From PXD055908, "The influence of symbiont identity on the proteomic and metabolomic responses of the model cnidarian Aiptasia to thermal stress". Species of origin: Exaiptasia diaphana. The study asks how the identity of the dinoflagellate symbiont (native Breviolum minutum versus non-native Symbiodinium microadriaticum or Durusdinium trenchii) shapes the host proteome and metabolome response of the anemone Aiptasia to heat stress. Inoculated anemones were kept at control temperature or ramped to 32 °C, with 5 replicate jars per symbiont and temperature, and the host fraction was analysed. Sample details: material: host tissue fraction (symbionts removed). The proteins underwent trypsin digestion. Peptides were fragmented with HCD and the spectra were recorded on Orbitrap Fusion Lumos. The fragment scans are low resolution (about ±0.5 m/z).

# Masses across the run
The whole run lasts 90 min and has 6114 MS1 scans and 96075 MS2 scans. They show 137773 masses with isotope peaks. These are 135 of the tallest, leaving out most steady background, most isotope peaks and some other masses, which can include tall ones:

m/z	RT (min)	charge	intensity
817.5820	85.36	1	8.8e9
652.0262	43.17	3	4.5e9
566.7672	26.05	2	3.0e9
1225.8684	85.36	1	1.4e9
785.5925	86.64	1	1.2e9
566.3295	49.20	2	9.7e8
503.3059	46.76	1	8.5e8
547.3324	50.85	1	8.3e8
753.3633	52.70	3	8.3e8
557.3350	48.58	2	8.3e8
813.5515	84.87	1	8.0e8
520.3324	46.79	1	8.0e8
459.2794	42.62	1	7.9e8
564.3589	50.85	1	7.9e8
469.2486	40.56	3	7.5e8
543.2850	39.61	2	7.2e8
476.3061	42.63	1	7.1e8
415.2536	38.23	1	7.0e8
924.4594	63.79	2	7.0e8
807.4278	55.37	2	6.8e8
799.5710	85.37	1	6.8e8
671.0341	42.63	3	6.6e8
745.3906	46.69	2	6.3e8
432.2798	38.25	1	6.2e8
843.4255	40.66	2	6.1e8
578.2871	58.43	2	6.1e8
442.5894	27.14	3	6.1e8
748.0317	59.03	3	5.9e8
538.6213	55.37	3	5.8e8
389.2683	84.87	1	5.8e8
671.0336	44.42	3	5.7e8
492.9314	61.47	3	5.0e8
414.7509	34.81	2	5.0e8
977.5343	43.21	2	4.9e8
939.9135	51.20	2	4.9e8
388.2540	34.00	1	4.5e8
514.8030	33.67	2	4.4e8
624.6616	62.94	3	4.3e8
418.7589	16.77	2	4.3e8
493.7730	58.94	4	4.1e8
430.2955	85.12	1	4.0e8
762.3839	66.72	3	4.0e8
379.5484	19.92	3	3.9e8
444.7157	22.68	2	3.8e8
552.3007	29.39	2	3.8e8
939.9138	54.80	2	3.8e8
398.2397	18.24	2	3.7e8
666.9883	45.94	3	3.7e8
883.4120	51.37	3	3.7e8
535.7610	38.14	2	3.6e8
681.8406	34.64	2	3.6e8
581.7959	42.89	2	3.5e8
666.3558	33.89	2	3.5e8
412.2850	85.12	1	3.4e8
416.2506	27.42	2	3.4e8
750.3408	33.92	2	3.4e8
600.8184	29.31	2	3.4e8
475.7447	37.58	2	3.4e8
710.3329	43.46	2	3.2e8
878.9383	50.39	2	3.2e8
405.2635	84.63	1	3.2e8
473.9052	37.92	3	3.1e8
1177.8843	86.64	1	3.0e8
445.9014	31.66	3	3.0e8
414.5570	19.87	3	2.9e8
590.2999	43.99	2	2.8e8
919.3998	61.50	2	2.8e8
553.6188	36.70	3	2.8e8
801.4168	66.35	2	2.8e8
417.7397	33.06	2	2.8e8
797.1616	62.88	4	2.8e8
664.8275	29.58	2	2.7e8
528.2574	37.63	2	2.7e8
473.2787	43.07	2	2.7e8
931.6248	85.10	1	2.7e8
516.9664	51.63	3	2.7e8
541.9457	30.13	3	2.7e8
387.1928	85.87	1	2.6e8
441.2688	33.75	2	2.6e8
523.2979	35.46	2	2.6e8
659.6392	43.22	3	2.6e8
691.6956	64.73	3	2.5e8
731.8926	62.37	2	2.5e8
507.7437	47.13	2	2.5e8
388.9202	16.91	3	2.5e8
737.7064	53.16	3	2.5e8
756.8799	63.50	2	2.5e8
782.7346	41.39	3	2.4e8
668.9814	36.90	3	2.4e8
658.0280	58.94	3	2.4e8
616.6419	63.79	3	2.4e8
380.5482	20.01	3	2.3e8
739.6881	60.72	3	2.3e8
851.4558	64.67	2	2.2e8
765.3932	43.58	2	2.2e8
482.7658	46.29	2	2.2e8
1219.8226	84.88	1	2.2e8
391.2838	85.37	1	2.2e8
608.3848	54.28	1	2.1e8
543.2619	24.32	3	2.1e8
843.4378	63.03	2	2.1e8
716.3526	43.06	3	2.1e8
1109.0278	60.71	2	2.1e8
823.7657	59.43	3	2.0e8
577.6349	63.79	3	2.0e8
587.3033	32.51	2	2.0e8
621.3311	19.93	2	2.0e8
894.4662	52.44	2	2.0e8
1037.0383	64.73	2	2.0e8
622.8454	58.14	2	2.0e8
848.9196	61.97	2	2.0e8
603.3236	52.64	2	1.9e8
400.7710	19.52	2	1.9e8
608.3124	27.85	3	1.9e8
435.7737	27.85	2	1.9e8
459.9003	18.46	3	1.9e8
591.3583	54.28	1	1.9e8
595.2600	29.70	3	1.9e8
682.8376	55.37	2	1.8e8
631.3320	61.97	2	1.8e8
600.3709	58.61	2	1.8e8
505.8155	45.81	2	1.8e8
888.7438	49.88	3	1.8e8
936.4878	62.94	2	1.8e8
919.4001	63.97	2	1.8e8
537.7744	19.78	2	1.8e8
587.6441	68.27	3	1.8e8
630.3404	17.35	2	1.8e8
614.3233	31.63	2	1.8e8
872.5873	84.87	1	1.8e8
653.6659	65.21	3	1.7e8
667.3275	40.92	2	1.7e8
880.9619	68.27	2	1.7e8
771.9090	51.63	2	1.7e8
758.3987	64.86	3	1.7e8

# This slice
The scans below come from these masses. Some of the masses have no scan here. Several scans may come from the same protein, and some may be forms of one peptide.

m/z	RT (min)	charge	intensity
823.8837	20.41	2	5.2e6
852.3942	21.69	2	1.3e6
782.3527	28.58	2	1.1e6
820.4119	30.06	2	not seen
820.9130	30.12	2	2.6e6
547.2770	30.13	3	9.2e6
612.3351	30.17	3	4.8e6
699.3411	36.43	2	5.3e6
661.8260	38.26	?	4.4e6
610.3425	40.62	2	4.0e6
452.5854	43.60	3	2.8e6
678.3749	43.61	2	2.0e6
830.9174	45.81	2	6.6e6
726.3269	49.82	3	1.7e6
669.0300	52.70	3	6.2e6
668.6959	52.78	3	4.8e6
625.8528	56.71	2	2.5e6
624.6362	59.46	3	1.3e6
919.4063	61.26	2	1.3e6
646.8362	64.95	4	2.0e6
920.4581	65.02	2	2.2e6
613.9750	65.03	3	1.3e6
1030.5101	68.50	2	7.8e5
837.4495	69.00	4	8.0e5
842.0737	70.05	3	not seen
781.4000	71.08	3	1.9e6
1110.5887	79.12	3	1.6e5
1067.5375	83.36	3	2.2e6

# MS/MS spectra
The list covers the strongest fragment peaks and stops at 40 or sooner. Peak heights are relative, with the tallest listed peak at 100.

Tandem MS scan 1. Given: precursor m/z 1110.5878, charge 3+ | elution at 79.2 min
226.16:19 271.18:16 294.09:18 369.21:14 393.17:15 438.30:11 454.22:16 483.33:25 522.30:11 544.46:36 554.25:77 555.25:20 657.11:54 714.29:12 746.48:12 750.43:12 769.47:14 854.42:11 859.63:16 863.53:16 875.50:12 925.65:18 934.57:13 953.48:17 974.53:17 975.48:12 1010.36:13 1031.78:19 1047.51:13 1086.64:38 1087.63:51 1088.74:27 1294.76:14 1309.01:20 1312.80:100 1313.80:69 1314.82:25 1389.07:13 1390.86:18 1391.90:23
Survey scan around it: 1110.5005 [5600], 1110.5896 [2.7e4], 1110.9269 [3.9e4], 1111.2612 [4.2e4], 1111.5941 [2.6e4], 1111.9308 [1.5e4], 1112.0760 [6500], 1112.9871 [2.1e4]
Assigned peaks: {"1312.80": "y12", "554.25": "b6", "1313.80": "y12 13C", "657.11": "y12++", "1087.63": "y10", "544.46": "y5", "1088.74": "y10 13C", "483.33": "b5", "555.25": "b6 13C", "1309.01": "y25++", "1031.78": "y19++", "294.09": "b3-H2O", "974.53": "y9", "859.63": "y8", "369.21": "b4", "1294.76": "y12-H2O", "1389.07": "y26++", "714.29": "b7", "975.48": "y9 13C", "746.48": "y7"}
Ranked matches:
1. [-17.0265]-QTVGNAC[+57.0215]GTVAIIHSIANNIPQLDISDGVLKK, 90%

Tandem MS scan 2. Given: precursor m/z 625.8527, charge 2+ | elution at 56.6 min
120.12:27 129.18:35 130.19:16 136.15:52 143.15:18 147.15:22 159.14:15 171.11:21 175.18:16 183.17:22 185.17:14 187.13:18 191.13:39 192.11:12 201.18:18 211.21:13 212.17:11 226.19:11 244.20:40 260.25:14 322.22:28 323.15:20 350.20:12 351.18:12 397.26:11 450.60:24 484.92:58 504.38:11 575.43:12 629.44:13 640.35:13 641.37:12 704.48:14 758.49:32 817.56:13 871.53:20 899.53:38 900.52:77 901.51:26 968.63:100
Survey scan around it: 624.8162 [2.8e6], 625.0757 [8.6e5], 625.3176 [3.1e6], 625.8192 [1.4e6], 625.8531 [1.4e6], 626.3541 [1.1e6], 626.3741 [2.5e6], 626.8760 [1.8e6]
Assigned peaks: {"244.20": "y2", "129.18": "y1-H2O", "120.12": "immonium F", "147.15": "y1 or a2", "871.53": "y8-NH3", "175.18": "b2", "704.48": "y6", "817.56": "y7", "226.19": "y2-H2O", "504.38": "y4"}
Ranked matches:
1. SSSTALSIFIPK, 90%

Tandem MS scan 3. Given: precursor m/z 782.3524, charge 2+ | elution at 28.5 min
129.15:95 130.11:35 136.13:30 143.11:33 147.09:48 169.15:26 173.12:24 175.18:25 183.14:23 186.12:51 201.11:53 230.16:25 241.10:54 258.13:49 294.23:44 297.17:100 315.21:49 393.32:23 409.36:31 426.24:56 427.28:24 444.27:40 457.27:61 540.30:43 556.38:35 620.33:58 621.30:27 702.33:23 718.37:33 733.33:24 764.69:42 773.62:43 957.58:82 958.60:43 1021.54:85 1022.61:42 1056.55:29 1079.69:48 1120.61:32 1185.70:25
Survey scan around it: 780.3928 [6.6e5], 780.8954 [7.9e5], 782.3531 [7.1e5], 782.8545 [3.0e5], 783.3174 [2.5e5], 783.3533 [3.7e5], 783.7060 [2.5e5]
Assigned peaks: {"297.17": "b3-H2O", "129.15": "y1-H2O", "1021.54": "y8", "457.27": "y3", "620.33": "y4", "426.24": "b4-H2O", "315.21": "b3", "147.09": "y1", "294.23": "y2", "773.62": "parent-H2O++", "1022.61": "y8 13C", "444.27": "b4", "1120.61": "y9", "136.13": "immonium Y", "621.30": "y4 13C", "169.15": "b2-H2O", "733.33": "y5"}
Ranked matches:
1. EGQEVSSNIYYM[+15.9949]K, 99%

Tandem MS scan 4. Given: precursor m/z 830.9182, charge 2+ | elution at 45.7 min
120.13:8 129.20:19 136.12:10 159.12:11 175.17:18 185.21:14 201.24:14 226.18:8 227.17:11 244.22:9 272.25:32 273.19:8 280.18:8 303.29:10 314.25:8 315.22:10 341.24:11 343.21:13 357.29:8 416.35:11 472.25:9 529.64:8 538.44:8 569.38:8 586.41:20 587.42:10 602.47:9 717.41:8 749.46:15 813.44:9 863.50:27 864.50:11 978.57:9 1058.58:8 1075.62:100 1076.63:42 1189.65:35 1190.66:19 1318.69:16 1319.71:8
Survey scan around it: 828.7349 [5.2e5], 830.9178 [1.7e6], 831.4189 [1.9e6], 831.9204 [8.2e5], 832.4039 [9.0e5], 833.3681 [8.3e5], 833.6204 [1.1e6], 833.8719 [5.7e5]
Assigned peaks: {"1075.62": "y9", "1076.63": "y9 13C", "1189.65": "y10", "272.25": "b3", "863.50": "y7", "586.41": "y5 or b6", "1190.66": "y10 13C", "175.17": "y1", "1318.69": "y11", "749.46": "y6", "343.21": "b4", "864.50": "y7 13C", "159.12": "b2", "416.35": "y3", "315.22": "a4", "136.12": "immonium Y", "303.29": "y2", "978.57": "y8", "244.22": "a3", "472.25": "b5", "1058.58": "y9-NH3 or b10-NH3", "538.44": "y9++", "1319.71": "y11 13C"}
Ranked matches:
1. SALAENPDNYGLLQR, 99%

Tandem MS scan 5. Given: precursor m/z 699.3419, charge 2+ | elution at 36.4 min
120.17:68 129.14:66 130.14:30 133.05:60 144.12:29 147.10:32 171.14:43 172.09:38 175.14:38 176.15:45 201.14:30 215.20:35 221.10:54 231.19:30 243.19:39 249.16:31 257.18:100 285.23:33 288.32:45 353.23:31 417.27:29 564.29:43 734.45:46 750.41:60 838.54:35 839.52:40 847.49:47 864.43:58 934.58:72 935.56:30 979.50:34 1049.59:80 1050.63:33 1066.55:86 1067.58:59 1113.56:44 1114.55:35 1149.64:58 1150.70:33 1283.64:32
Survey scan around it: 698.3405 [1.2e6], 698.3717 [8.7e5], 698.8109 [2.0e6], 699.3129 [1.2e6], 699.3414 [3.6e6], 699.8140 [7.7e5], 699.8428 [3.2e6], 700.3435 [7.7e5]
Assigned peaks: {"934.58": "y8", "129.14": "y1-H2O", "1149.64": "y10", "221.10": "a2", "847.49": "y7", "734.45": "y6", "1150.70": "y10 13C", "147.10": "y1", "249.16": "b2", "935.56": "y8 13C", "231.19": "b2-H2O"}
Ranked matches:
1. FTSQSLTEDELK, 90%

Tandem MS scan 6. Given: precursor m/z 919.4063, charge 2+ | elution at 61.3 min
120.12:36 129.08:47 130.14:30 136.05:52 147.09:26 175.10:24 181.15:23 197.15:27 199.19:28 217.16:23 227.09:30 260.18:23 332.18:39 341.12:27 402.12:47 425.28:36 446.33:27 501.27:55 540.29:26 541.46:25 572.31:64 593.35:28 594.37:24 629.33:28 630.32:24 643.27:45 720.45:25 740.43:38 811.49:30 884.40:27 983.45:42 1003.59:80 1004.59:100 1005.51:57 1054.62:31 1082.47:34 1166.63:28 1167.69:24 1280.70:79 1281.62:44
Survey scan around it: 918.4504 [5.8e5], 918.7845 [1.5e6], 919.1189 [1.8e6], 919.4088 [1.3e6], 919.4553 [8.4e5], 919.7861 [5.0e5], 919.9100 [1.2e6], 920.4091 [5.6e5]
Assigned peaks: {"1280.70": "y11", "129.08": "y1-H2O", "1281.62": "y11 13C", "740.43": "y6", "120.12": "immonium F", "425.28": "b4-H2O", "1054.62": "y9", "227.09": "b2", "811.49": "y7", "1166.63": "y10-NH3", "593.35": "y5", "199.19": "a2", "446.33": "y4", "540.29": "b5-H2O", "147.09": "y1", "1167.69": "y10-NH3 13C", "260.18": "y2"}
Ranked matches:
1. EPTDDPENEAFFDALK, 99%

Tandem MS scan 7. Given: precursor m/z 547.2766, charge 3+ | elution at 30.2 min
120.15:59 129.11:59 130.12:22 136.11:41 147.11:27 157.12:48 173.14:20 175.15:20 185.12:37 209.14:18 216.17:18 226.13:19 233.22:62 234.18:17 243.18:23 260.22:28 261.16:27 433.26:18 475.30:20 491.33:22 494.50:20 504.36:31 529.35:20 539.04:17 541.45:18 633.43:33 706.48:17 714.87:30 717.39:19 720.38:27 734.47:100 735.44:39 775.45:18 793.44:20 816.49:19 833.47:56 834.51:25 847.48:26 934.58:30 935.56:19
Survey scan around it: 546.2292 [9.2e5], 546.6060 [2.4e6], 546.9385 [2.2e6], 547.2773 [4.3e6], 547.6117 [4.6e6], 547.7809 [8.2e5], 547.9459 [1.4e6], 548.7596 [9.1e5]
Compared with scan 5, this peptide measures about 242.14 Da heavier. The peaks in common include scan 5's y1, y6, y7 and y8. Shifted by that mass: that scan's b2 to 491.33 (b4 here).
Assigned peaks: {"734.47": "y6", "129.11": "y1-H2O", "120.15": "immonium F", "735.44": "y6 13C", "633.43": "y5", "504.36": "y4", "934.58": "y8", "260.22": "y2", "147.11": "y1", "847.48": "y7", "243.18": "b2", "491.33": "b4", "793.44": "b7", "935.56": "y8 13C", "226.13": "b2-NH3", "717.39": "y6-NH3", "775.45": "b7-H2O", "541.45": "parent-H2O+++", "706.48": "b6"}
Ranked matches:
1. NKFTSQSLTEDELK, 99%

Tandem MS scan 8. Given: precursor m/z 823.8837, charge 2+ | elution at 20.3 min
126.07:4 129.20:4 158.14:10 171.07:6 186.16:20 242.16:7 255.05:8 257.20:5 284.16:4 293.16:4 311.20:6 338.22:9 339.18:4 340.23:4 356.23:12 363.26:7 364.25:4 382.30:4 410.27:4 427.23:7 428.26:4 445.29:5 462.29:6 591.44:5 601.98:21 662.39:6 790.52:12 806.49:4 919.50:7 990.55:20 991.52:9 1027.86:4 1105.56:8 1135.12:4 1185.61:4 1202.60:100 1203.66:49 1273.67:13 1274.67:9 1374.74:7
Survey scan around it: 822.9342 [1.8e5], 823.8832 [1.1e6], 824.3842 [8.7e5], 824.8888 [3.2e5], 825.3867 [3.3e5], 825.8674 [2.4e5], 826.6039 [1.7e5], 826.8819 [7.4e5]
Assigned peaks: {"1202.60": "y11", "1203.66": "y11 13C", "601.98": "y11++", "186.16": "b2", "990.55": "y9", "1273.67": "y12", "356.23": "b4-H2O", "790.52": "y7", "158.14": "a2 or y1-NH3", "991.52": "y9 13C", "1274.67": "y12 13C", "1105.56": "y10", "255.05": "b3-H2O", "427.23": "b5-H2O", "1374.74": "y13", "919.50": "y8", "363.26": "y3", "662.39": "y6", "462.29": "y4", "591.44": "y5"}
Ranked matches:
1. NASTAPDAEQAEVTSR, 99%

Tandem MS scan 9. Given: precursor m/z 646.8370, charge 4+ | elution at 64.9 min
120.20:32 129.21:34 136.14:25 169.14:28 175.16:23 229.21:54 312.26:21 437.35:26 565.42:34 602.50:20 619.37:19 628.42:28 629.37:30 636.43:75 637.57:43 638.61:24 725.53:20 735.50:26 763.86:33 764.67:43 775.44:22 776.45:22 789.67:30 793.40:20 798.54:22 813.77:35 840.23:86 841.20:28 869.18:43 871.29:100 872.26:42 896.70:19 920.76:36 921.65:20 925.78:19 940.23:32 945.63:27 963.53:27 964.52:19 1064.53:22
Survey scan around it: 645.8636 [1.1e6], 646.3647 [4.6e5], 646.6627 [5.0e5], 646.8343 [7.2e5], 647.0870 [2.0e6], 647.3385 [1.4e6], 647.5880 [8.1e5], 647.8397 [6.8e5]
Assigned peaks: {"840.23": "y14++", "636.43": "y5", "869.18": "b15++", "565.42": "y4", "120.20": "immonium F", "940.23": "y16++", "789.67": "y13++", "963.53": "y8", "945.63": "y8-H2O", "735.50": "y6", "437.35": "y3", "136.14": "immonium Y", "175.16": "y1", "776.45": "b7-NH3", "775.44": "b7-H2O", "793.40": "b7", "964.52": "y8 13C", "925.78": "b16++", "896.70": "y15++", "619.37": "y5-NH3"}
Ranked matches:
1. NKFTSQSLTEDELKDLVAQYVR, 99%

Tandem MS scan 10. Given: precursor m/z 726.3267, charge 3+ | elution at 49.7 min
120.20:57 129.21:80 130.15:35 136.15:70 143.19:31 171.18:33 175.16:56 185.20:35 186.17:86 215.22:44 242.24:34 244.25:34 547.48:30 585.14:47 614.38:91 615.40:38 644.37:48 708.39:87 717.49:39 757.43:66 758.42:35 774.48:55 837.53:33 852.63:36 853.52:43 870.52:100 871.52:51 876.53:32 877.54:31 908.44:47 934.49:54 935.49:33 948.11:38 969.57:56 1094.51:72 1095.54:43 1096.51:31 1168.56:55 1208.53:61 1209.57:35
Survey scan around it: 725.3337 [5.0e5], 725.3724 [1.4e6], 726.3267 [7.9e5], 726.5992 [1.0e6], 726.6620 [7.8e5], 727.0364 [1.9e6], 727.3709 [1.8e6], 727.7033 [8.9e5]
Assigned peaks: {"870.52": "b7", "614.38": "y5", "1094.51": "y8", "757.43": "b6", "1208.53": "y9", "175.16": "y1", "969.57": "b8", "774.48": "y6", "934.49": "y7", "871.52": "b7 13C", "644.37": "b5", "1095.54": "y8 13C", "853.52": "b7-NH3", "615.40": "y5 13C", "758.42": "b6 13C", "1209.57": "y9 13C", "244.25": "b2", "935.49": "y7 13C"}
Ranked matches:
1. DQREDILVNC[+57.0215]C[+57.0215]C[+57.0215]PGWVR, 99%

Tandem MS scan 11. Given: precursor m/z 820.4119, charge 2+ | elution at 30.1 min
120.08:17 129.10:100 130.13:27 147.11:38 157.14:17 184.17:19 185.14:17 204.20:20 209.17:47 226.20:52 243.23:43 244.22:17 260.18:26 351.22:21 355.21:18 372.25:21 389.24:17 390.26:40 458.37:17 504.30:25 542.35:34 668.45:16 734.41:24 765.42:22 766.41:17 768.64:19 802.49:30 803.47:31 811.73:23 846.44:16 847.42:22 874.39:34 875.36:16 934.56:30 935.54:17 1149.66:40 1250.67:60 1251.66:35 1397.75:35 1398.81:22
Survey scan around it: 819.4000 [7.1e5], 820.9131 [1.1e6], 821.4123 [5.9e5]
The same neutral mass as scan 7, at another charge and at about the same time. The peaks in common include that scan's b2, y1, y2, y4, y6, y7 and y8.
Assigned peaks: {"129.10": "y1-H2O", "1250.67": "y11", "226.20": "b2-NH3", "243.23": "b2", "1149.66": "y10", "390.26": "b3", "147.11": "y1", "1397.75": "y12", "934.56": "y8", "260.18": "y2", "504.30": "y4", "734.41": "y6", "811.73": "parent-H2O++", "765.42": "a7", "1398.81": "y12 13C", "847.42": "y7", "372.25": "b3-H2O or y3-NH3", "120.08": "immonium F", "389.24": "y3", "935.54": "y8 13C"}
Ranked matches:
1. NKFTSQSLTEDELK, 99%

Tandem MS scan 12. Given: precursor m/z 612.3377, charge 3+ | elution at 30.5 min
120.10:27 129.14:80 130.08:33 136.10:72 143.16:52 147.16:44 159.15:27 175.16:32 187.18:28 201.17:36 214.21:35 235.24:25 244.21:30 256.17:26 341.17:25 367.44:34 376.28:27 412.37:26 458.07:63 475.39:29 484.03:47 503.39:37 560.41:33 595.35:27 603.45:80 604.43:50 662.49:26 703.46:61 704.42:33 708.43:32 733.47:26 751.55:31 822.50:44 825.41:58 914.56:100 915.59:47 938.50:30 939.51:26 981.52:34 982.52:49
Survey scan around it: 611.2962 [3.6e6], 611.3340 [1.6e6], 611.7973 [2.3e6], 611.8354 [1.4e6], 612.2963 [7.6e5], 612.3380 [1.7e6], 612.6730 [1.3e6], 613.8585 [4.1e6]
Assigned peaks: {"914.56": "y8", "129.14": "y1-H2O", "915.59": "y8 13C", "147.16": "y1", "822.50": "b9", "503.39": "y4", "751.55": "b8", "376.28": "b8++", "662.49": "b7-H2O", "733.47": "b8-H2O", "341.17": "b7++"}
Ranked matches:
1. AHSAILSAAVPDQAIKDK, 90%

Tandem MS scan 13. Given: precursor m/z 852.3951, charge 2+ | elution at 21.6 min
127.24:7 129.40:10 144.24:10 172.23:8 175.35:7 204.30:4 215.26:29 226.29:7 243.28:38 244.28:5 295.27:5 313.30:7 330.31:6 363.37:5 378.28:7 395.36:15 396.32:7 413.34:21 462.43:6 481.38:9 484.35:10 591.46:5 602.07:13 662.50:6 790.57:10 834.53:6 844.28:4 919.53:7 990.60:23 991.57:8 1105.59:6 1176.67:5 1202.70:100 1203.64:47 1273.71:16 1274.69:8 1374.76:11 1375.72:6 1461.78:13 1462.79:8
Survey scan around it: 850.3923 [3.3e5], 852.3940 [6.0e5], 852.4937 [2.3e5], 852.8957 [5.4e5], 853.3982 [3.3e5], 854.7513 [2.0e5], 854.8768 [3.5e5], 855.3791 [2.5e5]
Against scan 8, this peptide measures about 57.02 Da heavier. Recurring here: scan 8's y7, y8, y9, y10, y11, y11++, y12 and y13. Moved by the same mass: scan 8's b2 to 243.28.
Assigned peaks: {"1202.70": "y11", "1203.64": "y11 13C", "243.28": "b2", "215.26": "a2", "990.60": "y9", "413.34": "b4-H2O", "1273.71": "y12", "1461.78": "y14", "602.07": "y11++", "1374.76": "y13", "484.35": "b5-H2O", "144.24": "a1", "790.57": "y7", "172.23": "b1", "1274.69": "y12 13C", "991.57": "y9 13C", "1462.79": "y14 13C", "313.30": "b3-NH3", "919.53": "y8", "175.35": "y1", "226.29": "b2-NH3", "662.50": "y6", "462.43": "y4", "1105.59": "y10", "1375.72": "y13 13C", "330.31": "b3", "363.37": "y3", "591.46": "y5"}
Ranked matches:
1. [+57.0215]-NASTAPDAEQAEVTSR, 85%

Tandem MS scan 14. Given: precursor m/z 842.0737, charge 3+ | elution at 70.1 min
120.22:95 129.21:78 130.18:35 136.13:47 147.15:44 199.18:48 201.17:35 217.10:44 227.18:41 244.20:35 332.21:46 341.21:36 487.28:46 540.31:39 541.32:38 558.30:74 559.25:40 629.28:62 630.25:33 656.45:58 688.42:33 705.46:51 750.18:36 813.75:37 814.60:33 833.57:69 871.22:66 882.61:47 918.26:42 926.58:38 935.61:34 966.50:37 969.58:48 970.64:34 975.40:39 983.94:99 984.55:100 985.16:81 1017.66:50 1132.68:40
Relative to scan 6, the neutral mass is about 686.40 Da heavier. Shared peaks include that scan's b2 and y1. Moved by the same mass: scan 6's y4 to 1132.68 (y11 here).
Assigned peaks: {"983.94": "y18++", "120.22": "immonium F", "558.30": "b5", "833.57": "y8", "871.22": "y16++", "656.45": "y18+++", "705.46": "y7", "1017.66": "y10", "199.18": "a2", "147.15": "y1", "227.18": "b2", "1132.68": "y11", "935.61": "y17++"}
Ranked matches:
1. EPTDDPENEAFFDALKSGTSLLK, 99%

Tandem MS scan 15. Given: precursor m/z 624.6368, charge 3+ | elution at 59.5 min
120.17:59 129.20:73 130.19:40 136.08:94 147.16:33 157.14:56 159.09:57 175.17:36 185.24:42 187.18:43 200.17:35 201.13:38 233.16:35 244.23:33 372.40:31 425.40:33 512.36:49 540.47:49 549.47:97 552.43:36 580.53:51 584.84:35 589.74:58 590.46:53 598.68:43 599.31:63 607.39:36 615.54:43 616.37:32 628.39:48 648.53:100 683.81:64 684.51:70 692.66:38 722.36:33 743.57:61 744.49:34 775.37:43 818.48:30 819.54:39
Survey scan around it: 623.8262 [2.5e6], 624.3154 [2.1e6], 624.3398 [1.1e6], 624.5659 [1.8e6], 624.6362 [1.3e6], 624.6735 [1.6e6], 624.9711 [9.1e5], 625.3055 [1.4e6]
Assigned peaks: {"648.53": "b11++", "549.47": "b9++", "129.20": "a1", "683.81": "b12++", "120.17": "immonium F", "775.37": "y7", "598.68": "b10++", "185.24": "b3++", "233.16": "y2", "244.23": "a2", "425.40": "b7++"}
Ranked matches:
1. RDPDEVHFTVVALC[+57.0215]DV, 99%

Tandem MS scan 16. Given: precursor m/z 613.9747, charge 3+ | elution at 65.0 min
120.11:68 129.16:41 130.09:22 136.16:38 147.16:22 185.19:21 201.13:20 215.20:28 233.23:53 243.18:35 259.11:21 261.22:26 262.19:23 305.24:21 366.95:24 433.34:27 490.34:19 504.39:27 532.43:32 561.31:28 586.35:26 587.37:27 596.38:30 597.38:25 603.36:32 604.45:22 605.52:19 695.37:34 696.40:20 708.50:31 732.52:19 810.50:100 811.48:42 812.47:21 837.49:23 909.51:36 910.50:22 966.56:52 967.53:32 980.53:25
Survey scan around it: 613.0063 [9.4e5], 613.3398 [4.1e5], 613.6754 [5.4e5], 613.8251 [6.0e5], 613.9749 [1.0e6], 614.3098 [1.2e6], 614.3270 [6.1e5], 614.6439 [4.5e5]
Assigned peaks: {"810.50": "y7", "120.11": "immonium F", "811.48": "y7 13C", "129.16": "y1-H2O", "136.16": "immonium Y", "909.51": "y8", "243.18": "b2", "695.37": "y6", "532.43": "y5", "603.36": "b5", "215.20": "a2", "504.39": "b4", "433.34": "y4", "586.35": "b5-NH3", "980.53": "y9", "366.95": "b6++", "147.16": "y1", "910.50": "y8 13C", "305.24": "y3", "696.40": "y6 13C", "201.13": "y2-NH3", "732.52": "b6"}
Ranked matches:
1. IEFNVEQAVDYVQSAK, 99%

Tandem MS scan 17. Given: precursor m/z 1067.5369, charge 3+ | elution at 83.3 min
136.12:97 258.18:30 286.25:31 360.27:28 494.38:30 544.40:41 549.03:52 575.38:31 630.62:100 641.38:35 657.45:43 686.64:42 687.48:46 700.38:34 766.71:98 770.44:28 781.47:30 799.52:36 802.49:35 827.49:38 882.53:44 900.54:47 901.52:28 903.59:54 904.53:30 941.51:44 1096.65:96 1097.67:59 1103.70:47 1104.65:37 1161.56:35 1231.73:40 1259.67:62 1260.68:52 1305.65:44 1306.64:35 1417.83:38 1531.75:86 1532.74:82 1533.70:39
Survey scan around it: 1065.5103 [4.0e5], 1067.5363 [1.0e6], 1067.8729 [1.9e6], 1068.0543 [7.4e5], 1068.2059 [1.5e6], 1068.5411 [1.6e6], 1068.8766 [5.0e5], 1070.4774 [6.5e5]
Assigned peaks: {"136.12": "immonium Y", "1096.65": "b11", "1531.75": "y14", "1532.74": "y14 13C", "1259.67": "b12", "1097.67": "b11 13C", "1260.68": "b12 13C", "900.54": "b9", "882.53": "b9-H2O", "941.51": "y8", "1305.65": "y12", "827.49": "y7", "799.52": "b8", "1161.56": "y10", "641.38": "y5", "1306.64": "y12 13C", "700.38": "b7", "781.47": "b8-H2O", "494.38": "y4", "258.18": "y2-H2O", "770.44": "y6", "901.52": "b9 13C"}
Ranked matches:
1. LTIDEGAVTPVYLALLPEGSGYNGEFFAEK, 90%

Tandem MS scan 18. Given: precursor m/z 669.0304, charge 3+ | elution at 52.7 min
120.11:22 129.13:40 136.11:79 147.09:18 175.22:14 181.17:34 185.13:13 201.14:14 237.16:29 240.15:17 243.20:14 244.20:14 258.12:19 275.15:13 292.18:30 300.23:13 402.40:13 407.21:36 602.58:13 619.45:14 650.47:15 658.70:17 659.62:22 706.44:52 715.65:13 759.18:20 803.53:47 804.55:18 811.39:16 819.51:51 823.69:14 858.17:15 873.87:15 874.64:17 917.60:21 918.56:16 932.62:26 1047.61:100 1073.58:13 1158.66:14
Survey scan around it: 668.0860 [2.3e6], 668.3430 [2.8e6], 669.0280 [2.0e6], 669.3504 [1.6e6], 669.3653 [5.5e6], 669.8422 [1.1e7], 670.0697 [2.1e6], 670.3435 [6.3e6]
Assigned peaks: {"706.44": "y6", "803.53": "y7", "120.11": "immonium F", "917.60": "y8", "759.18": "y14++", "258.12": "b2", "804.55": "y7 13C", "240.15": "b2-H2O", "918.56": "y8 13C", "873.87": "y16++", "175.22": "y1", "201.14": "y3++", "823.69": "y15++", "402.40": "y7++ or y11+++", "602.58": "y11++", "715.65": "y13++"}
Ranked matches:
1. EQTESILTGKNPGTFLIR with an M+1 precursor, 99%

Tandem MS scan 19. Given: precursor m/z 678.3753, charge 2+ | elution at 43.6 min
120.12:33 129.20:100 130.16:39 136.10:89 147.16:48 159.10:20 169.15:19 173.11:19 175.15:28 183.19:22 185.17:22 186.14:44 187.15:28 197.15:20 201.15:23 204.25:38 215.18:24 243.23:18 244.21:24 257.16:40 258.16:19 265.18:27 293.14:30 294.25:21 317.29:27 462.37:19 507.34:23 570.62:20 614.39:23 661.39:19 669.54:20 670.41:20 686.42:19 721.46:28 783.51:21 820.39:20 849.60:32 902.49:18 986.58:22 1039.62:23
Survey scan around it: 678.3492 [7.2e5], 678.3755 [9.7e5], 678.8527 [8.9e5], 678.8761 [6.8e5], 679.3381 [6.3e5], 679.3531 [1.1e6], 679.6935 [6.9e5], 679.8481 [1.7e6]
Assigned peaks: {"129.20": "y1-H2O", "136.10": "immonium Y", "147.16": "y1", "186.14": "b2", "257.16": "b3", "204.25": "y2", "849.60": "y8", "317.29": "y3", "1039.62": "b10", "507.34": "b5", "986.58": "y9", "783.51": "b7", "669.54": "parent-H2O++", "686.42": "y7", "169.15": "b2-NH3"}
Ranked matches:
1. ANALHYLNAALGK, 99%

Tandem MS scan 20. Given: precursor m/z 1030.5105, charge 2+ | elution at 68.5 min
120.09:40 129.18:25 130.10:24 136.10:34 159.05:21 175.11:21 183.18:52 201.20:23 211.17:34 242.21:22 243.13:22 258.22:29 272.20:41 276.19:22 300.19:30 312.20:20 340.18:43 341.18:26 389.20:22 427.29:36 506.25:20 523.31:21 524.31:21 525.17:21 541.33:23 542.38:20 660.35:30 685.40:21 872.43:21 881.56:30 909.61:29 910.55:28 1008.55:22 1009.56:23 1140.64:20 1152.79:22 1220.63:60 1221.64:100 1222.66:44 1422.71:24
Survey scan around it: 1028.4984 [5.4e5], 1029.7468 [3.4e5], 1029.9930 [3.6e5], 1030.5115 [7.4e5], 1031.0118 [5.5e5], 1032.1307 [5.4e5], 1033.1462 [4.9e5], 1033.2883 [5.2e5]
Assigned peaks: {"1220.63": "y10", "272.20": "a2", "120.09": "immonium F", "300.19": "b2", "909.61": "y7", "258.22": "y2-H2O", "129.18": "y1-H2O", "389.20": "y3", "1008.55": "y8", "276.19": "y2"}
Ranked matches:
1. WLPLESNPDVMNQFIEK, 90%

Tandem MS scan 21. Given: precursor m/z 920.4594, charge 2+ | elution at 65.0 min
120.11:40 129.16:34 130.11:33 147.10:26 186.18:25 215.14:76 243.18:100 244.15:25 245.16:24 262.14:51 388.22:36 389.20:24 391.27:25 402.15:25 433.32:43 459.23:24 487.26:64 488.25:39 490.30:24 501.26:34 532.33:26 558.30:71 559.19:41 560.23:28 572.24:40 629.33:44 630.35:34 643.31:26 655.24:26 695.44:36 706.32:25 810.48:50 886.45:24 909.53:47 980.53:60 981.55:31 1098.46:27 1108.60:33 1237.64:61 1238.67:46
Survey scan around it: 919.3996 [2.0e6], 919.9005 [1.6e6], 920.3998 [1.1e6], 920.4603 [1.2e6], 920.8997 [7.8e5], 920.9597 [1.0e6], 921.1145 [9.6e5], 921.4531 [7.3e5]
Same neutral mass as scan 16, in a different charge state and at about the same time. Recurring here: that scan's b2, y1, y4, y5, y6, y7, y8 and y9.
Assigned peaks: {"243.18": "b2", "215.14": "a2", "487.26": "b4-NH3", "1237.64": "y11", "980.53": "y9", "810.48": "y7", "909.53": "y8", "1238.67": "y11 13C", "433.32": "y4", "120.11": "immonium F", "695.44": "y6", "129.16": "y1-H2O", "1108.60": "y10", "981.55": "y9 13C", "532.33": "y5", "147.10": "y1"}
Ranked matches:
1. IEFNVEQAVDYVQSAK, 99%

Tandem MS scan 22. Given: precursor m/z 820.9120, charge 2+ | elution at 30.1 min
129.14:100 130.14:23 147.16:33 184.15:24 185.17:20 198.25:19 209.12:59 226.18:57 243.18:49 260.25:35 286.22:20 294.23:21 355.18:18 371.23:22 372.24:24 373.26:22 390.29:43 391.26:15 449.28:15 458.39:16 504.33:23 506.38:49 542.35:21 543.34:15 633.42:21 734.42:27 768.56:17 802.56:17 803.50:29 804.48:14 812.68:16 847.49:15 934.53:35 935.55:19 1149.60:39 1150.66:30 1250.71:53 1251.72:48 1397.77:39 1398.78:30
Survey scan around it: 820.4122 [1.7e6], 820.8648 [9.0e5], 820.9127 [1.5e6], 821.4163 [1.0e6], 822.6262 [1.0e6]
Assigned peaks: {"129.14": "y1-H2O", "226.18": "b2-NH3", "1250.71": "y11", "243.18": "b2", "390.29": "b3", "1397.77": "y12", "1149.60": "y10", "260.25": "y2", "934.53": "y8", "147.16": "y1", "1398.78": "y12 13C", "1150.66": "y10 13C", "734.42": "y6", "372.24": "b3-H2O or y3-NH3", "504.33": "y4", "371.23": "y3-H2O", "633.42": "y5", "935.55": "y8 13C", "847.49": "y7", "391.26": "b3 13C"}
Ranked matches:
1. NKFTSQSLTEDELK with an M+1 precursor, 99%

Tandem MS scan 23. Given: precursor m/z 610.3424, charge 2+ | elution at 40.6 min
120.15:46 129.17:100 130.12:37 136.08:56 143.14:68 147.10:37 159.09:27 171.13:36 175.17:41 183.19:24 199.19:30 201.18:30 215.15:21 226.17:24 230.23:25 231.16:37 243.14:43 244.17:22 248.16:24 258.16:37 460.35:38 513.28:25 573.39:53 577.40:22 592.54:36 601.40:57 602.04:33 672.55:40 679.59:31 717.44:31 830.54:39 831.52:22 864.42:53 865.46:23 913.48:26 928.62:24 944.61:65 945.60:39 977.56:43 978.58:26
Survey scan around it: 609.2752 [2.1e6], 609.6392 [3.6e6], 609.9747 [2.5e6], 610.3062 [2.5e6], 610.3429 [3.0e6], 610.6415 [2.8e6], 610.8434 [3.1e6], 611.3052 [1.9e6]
Assigned peaks: {"944.61": "y9", "601.40": "parent-H2O++", "573.39": "y5", "120.15": "immonium F", "175.17": "y1", "672.55": "y6", "830.54": "y8", "945.60": "y9 13C", "460.35": "y4", "258.16": "b2-H2O", "248.16": "a2", "831.52": "y8 13C"}
Ranked matches:
1. QFNGTVILTAR, 99%

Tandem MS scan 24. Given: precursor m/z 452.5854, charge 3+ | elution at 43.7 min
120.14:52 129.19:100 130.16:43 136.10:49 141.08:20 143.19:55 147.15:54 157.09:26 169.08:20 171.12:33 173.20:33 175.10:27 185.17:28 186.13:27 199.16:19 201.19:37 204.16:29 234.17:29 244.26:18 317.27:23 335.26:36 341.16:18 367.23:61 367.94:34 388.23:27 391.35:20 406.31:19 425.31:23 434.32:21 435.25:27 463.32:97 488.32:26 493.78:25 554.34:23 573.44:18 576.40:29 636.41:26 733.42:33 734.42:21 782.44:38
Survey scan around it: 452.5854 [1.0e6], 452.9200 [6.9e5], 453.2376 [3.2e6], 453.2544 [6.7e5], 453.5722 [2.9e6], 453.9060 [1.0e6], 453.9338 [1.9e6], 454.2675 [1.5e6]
Same neutral mass as scan 19, in a different charge state and at about the same time. Recurring here: scan 19's y1, y2 and y3.
Assigned peaks: {"129.19": "y1-H2O or b3++", "147.15": "y1", "136.10": "immonium Y", "204.16": "y2", "388.23": "y4", "493.78": "y9++", "425.31": "y8++", "317.27": "y3", "169.08": "b2-NH3", "573.44": "y6"}
Ranked matches:
1. ANALHYLNAALGK, 99%

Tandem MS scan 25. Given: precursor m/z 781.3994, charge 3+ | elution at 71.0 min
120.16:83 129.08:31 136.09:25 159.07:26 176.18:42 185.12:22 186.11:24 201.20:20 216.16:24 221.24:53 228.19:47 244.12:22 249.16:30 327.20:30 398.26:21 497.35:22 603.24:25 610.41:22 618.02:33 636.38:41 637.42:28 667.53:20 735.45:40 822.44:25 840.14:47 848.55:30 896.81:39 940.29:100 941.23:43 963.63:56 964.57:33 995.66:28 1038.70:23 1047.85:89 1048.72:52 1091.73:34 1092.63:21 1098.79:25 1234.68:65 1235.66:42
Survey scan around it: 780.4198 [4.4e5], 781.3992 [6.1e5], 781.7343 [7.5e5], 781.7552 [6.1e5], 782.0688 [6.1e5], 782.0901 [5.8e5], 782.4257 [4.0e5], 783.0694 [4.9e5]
Against scan 9, this peptide measures about 242.14 Da lighter. The peaks in common include scan 9's y5, y6, y8, y14++, y15++ and y16++.
Assigned peaks: {"940.29": "y16++", "1047.85": "y18++", "120.16": "immonium F", "963.63": "y8", "221.24": "a2", "840.14": "y14++", "636.38": "y5", "735.45": "y6", "896.81": "y15++", "1091.73": "y9", "964.57": "y8 13C", "249.16": "b2", "848.55": "y7", "603.24": "y10++", "136.09": "immonium Y", "1038.70": "y18-H2O++", "1092.63": "y9 13C", "667.53": "y11++"}
Ranked matches:
1. FTSQSLTEDELKDLVAQYVR, 99%

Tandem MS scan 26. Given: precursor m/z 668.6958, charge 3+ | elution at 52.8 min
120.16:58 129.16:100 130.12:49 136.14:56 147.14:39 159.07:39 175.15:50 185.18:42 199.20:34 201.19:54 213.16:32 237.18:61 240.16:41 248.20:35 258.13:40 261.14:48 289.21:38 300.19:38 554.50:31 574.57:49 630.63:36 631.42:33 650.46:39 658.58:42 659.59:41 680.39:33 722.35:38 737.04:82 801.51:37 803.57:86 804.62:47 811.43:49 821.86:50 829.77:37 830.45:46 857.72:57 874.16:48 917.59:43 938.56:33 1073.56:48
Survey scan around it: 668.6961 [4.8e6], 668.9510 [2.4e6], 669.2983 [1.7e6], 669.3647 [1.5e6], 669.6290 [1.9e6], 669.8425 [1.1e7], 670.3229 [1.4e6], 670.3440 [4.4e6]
Assigned peaks: {"803.57": "y7", "120.16": "immonium F", "175.15": "y1", "874.16": "y16++", "804.62": "y7 13C", "917.59": "y8", "258.13": "b2", "801.51": "b7"}
Ranked matches:
1. EQTESILTGKNPGTFLIR, 90%

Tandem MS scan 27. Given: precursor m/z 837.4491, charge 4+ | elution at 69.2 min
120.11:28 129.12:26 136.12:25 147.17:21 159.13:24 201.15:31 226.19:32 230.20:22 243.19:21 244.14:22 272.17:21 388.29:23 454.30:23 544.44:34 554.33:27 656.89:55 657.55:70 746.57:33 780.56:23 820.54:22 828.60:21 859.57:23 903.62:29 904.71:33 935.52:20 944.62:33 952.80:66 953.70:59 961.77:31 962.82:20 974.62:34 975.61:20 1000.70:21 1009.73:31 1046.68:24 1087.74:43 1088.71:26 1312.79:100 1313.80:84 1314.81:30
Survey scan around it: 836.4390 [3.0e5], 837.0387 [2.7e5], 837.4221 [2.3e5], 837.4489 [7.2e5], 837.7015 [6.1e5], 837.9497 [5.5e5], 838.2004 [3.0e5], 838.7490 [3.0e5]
Compared with scan 1, this peptide measures about 17.03 Da heavier. Recurring here: scan 1's y5, y7, y8, y9, y10, y12 and y12++.
Assigned peaks: {"1312.79": "y12", "1313.80": "y12 13C", "656.89": "y12++", "1087.74": "y10", "974.62": "y9", "544.44": "y5", "746.57": "y7", "904.71": "b18++", "961.77": "b19++", "554.33": "b6-NH3", "129.12": "y1-H2O", "1088.71": "y10 13C", "859.57": "y8", "388.29": "y3", "230.20": "b2", "820.54": "y23+++", "244.14": "y4++", "147.17": "y1", "975.61": "y9 13C"}
Ranked matches:
1. QTVGNAC[+57.0215]GTVAIIHSIANNIPQLDISDGVLKK, 90%

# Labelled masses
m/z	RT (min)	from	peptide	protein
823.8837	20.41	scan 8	NASTAPDAEQAEVTSR	carbonyl reductase (NADPH) (A0A913Y6R0)
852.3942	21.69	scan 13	[+57.0215]-NASTAPDAEQAEVTSR	carbonyl reductase (NADPH) (A0A913Y6R0)
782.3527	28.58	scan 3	EGQEVSSNIYYM[+15.9949]K	Ubiquitin carboxyl-terminal hydrolase (A0A913XYB0)
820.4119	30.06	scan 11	NKFTSQSLTEDELK	carbonyl reductase (NADPH) (A0A913Y6R0)
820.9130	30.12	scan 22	NKFTSQSLTEDELK with an M+1 precursor	carbonyl reductase (NADPH) (A0A913Y6R0)
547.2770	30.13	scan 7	NKFTSQSLTEDELK	carbonyl reductase (NADPH) (A0A913Y6R0)
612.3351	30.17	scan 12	AHSAILSAAVPDQAIKDK	t-SNARE coiled-coil homology domain-containing protein (A0A913Y4M5)
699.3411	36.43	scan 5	FTSQSLTEDELK	carbonyl reductase (NADPH) (A0A913Y6R0)
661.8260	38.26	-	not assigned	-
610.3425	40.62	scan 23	QFNGTVILTAR	carbonyl reductase (NADPH) (A0A913Y6R0)
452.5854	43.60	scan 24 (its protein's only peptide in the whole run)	ANALHYLNAALGK	Aminoacyl tRNA synthase complex-interacting multifunctional protein 2 (A0A913XDM3) (rests on one peptide)
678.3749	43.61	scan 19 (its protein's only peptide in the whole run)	ANALHYLNAALGK	Aminoacyl tRNA synthase complex-interacting multifunctional protein 2 (A0A913XDM3) (rests on one peptide)
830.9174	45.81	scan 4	SALAENPDNYGLLQR	dCMP deaminase (A0A913Y3D2)
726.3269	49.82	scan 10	DQREDILVNC[+57.0215]C[+57.0215]C[+57.0215]PGWVR	carbonyl reductase (NADPH) (A0A913Y6R0)
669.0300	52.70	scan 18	EQTESILTGKNPGTFLIR with an M+1 precursor	Uncharacterized protein (A0A913WTR5)
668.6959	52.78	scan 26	EQTESILTGKNPGTFLIR	Uncharacterized protein (A0A913WTR5)
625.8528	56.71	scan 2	SSSTALSIFIPK	dCMP deaminase (A0A913Y3D2)
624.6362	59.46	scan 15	RDPDEVHFTVVALC[+57.0215]DV	Ubiquitin carboxyl-terminal hydrolase (A0A913XYB0)
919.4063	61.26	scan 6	EPTDDPENEAFFDALK	dCMP deaminase (A0A913Y3D2)
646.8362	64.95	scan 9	NKFTSQSLTEDELKDLVAQYVR	carbonyl reductase (NADPH) (A0A913Y6R0)
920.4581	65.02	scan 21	IEFNVEQAVDYVQSAK	t-SNARE coiled-coil homology domain-containing protein (A0A913Y4M5)
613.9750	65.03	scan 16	IEFNVEQAVDYVQSAK	t-SNARE coiled-coil homology domain-containing protein (A0A913Y4M5)
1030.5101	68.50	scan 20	WLPLESNPDVMNQFIEK	Ubiquitin carboxyl-terminal hydrolase (A0A913XYB0)
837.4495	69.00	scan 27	QTVGNAC[+57.0215]GTVAIIHSIANNIPQLDISDGVLKK	Ubiquitin carboxyl-terminal hydrolase (A0A913XYB0)
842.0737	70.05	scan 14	EPTDDPENEAFFDALKSGTSLLK	dCMP deaminase (A0A913Y3D2)
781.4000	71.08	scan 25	FTSQSLTEDELKDLVAQYVR	carbonyl reductase (NADPH) (A0A913Y6R0)
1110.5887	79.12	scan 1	[-17.0265]-QTVGNAC[+57.0215]GTVAIIHSIANNIPQLDISDGVLKK	Ubiquitin carboxyl-terminal hydrolase (A0A913XYB0)
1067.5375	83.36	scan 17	LTIDEGAVTPVYLALLPEGSGYNGEFFAEK	carbonyl reductase (NADPH) (A0A913Y6R0)

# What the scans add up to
- Scans 1, 3, 15, 20 and 27: 4 peptides of Ubiquitin carboxyl-terminal hydrolase (A0A913XYB0). These scans cover residues 5-21, 75-119 and 213-228 of its 228 residues.
- Scans 2, 4, 6 and 14: 4 peptides of dCMP deaminase (A0A913Y3D2). These scans cover residues 4-18, 150-161 and 411-433 of its 473 residues.
- Scans 5, 7, 8, 9, 10, 11, 13, 17, 22, 23 and 25: 8 peptides of carbonyl reductase (NADPH) (A0A913Y6R0). These scans cover residues 26-36, 95-110, 153-174, 212-228 and 238-267 of its 272 residues.
- Scans 12, 16 and 21: 2 peptides of t-SNARE coiled-coil homology domain-containing protein (A0A913Y4M5). These scans cover residues 62-79 and 241-256 of its 296 residues.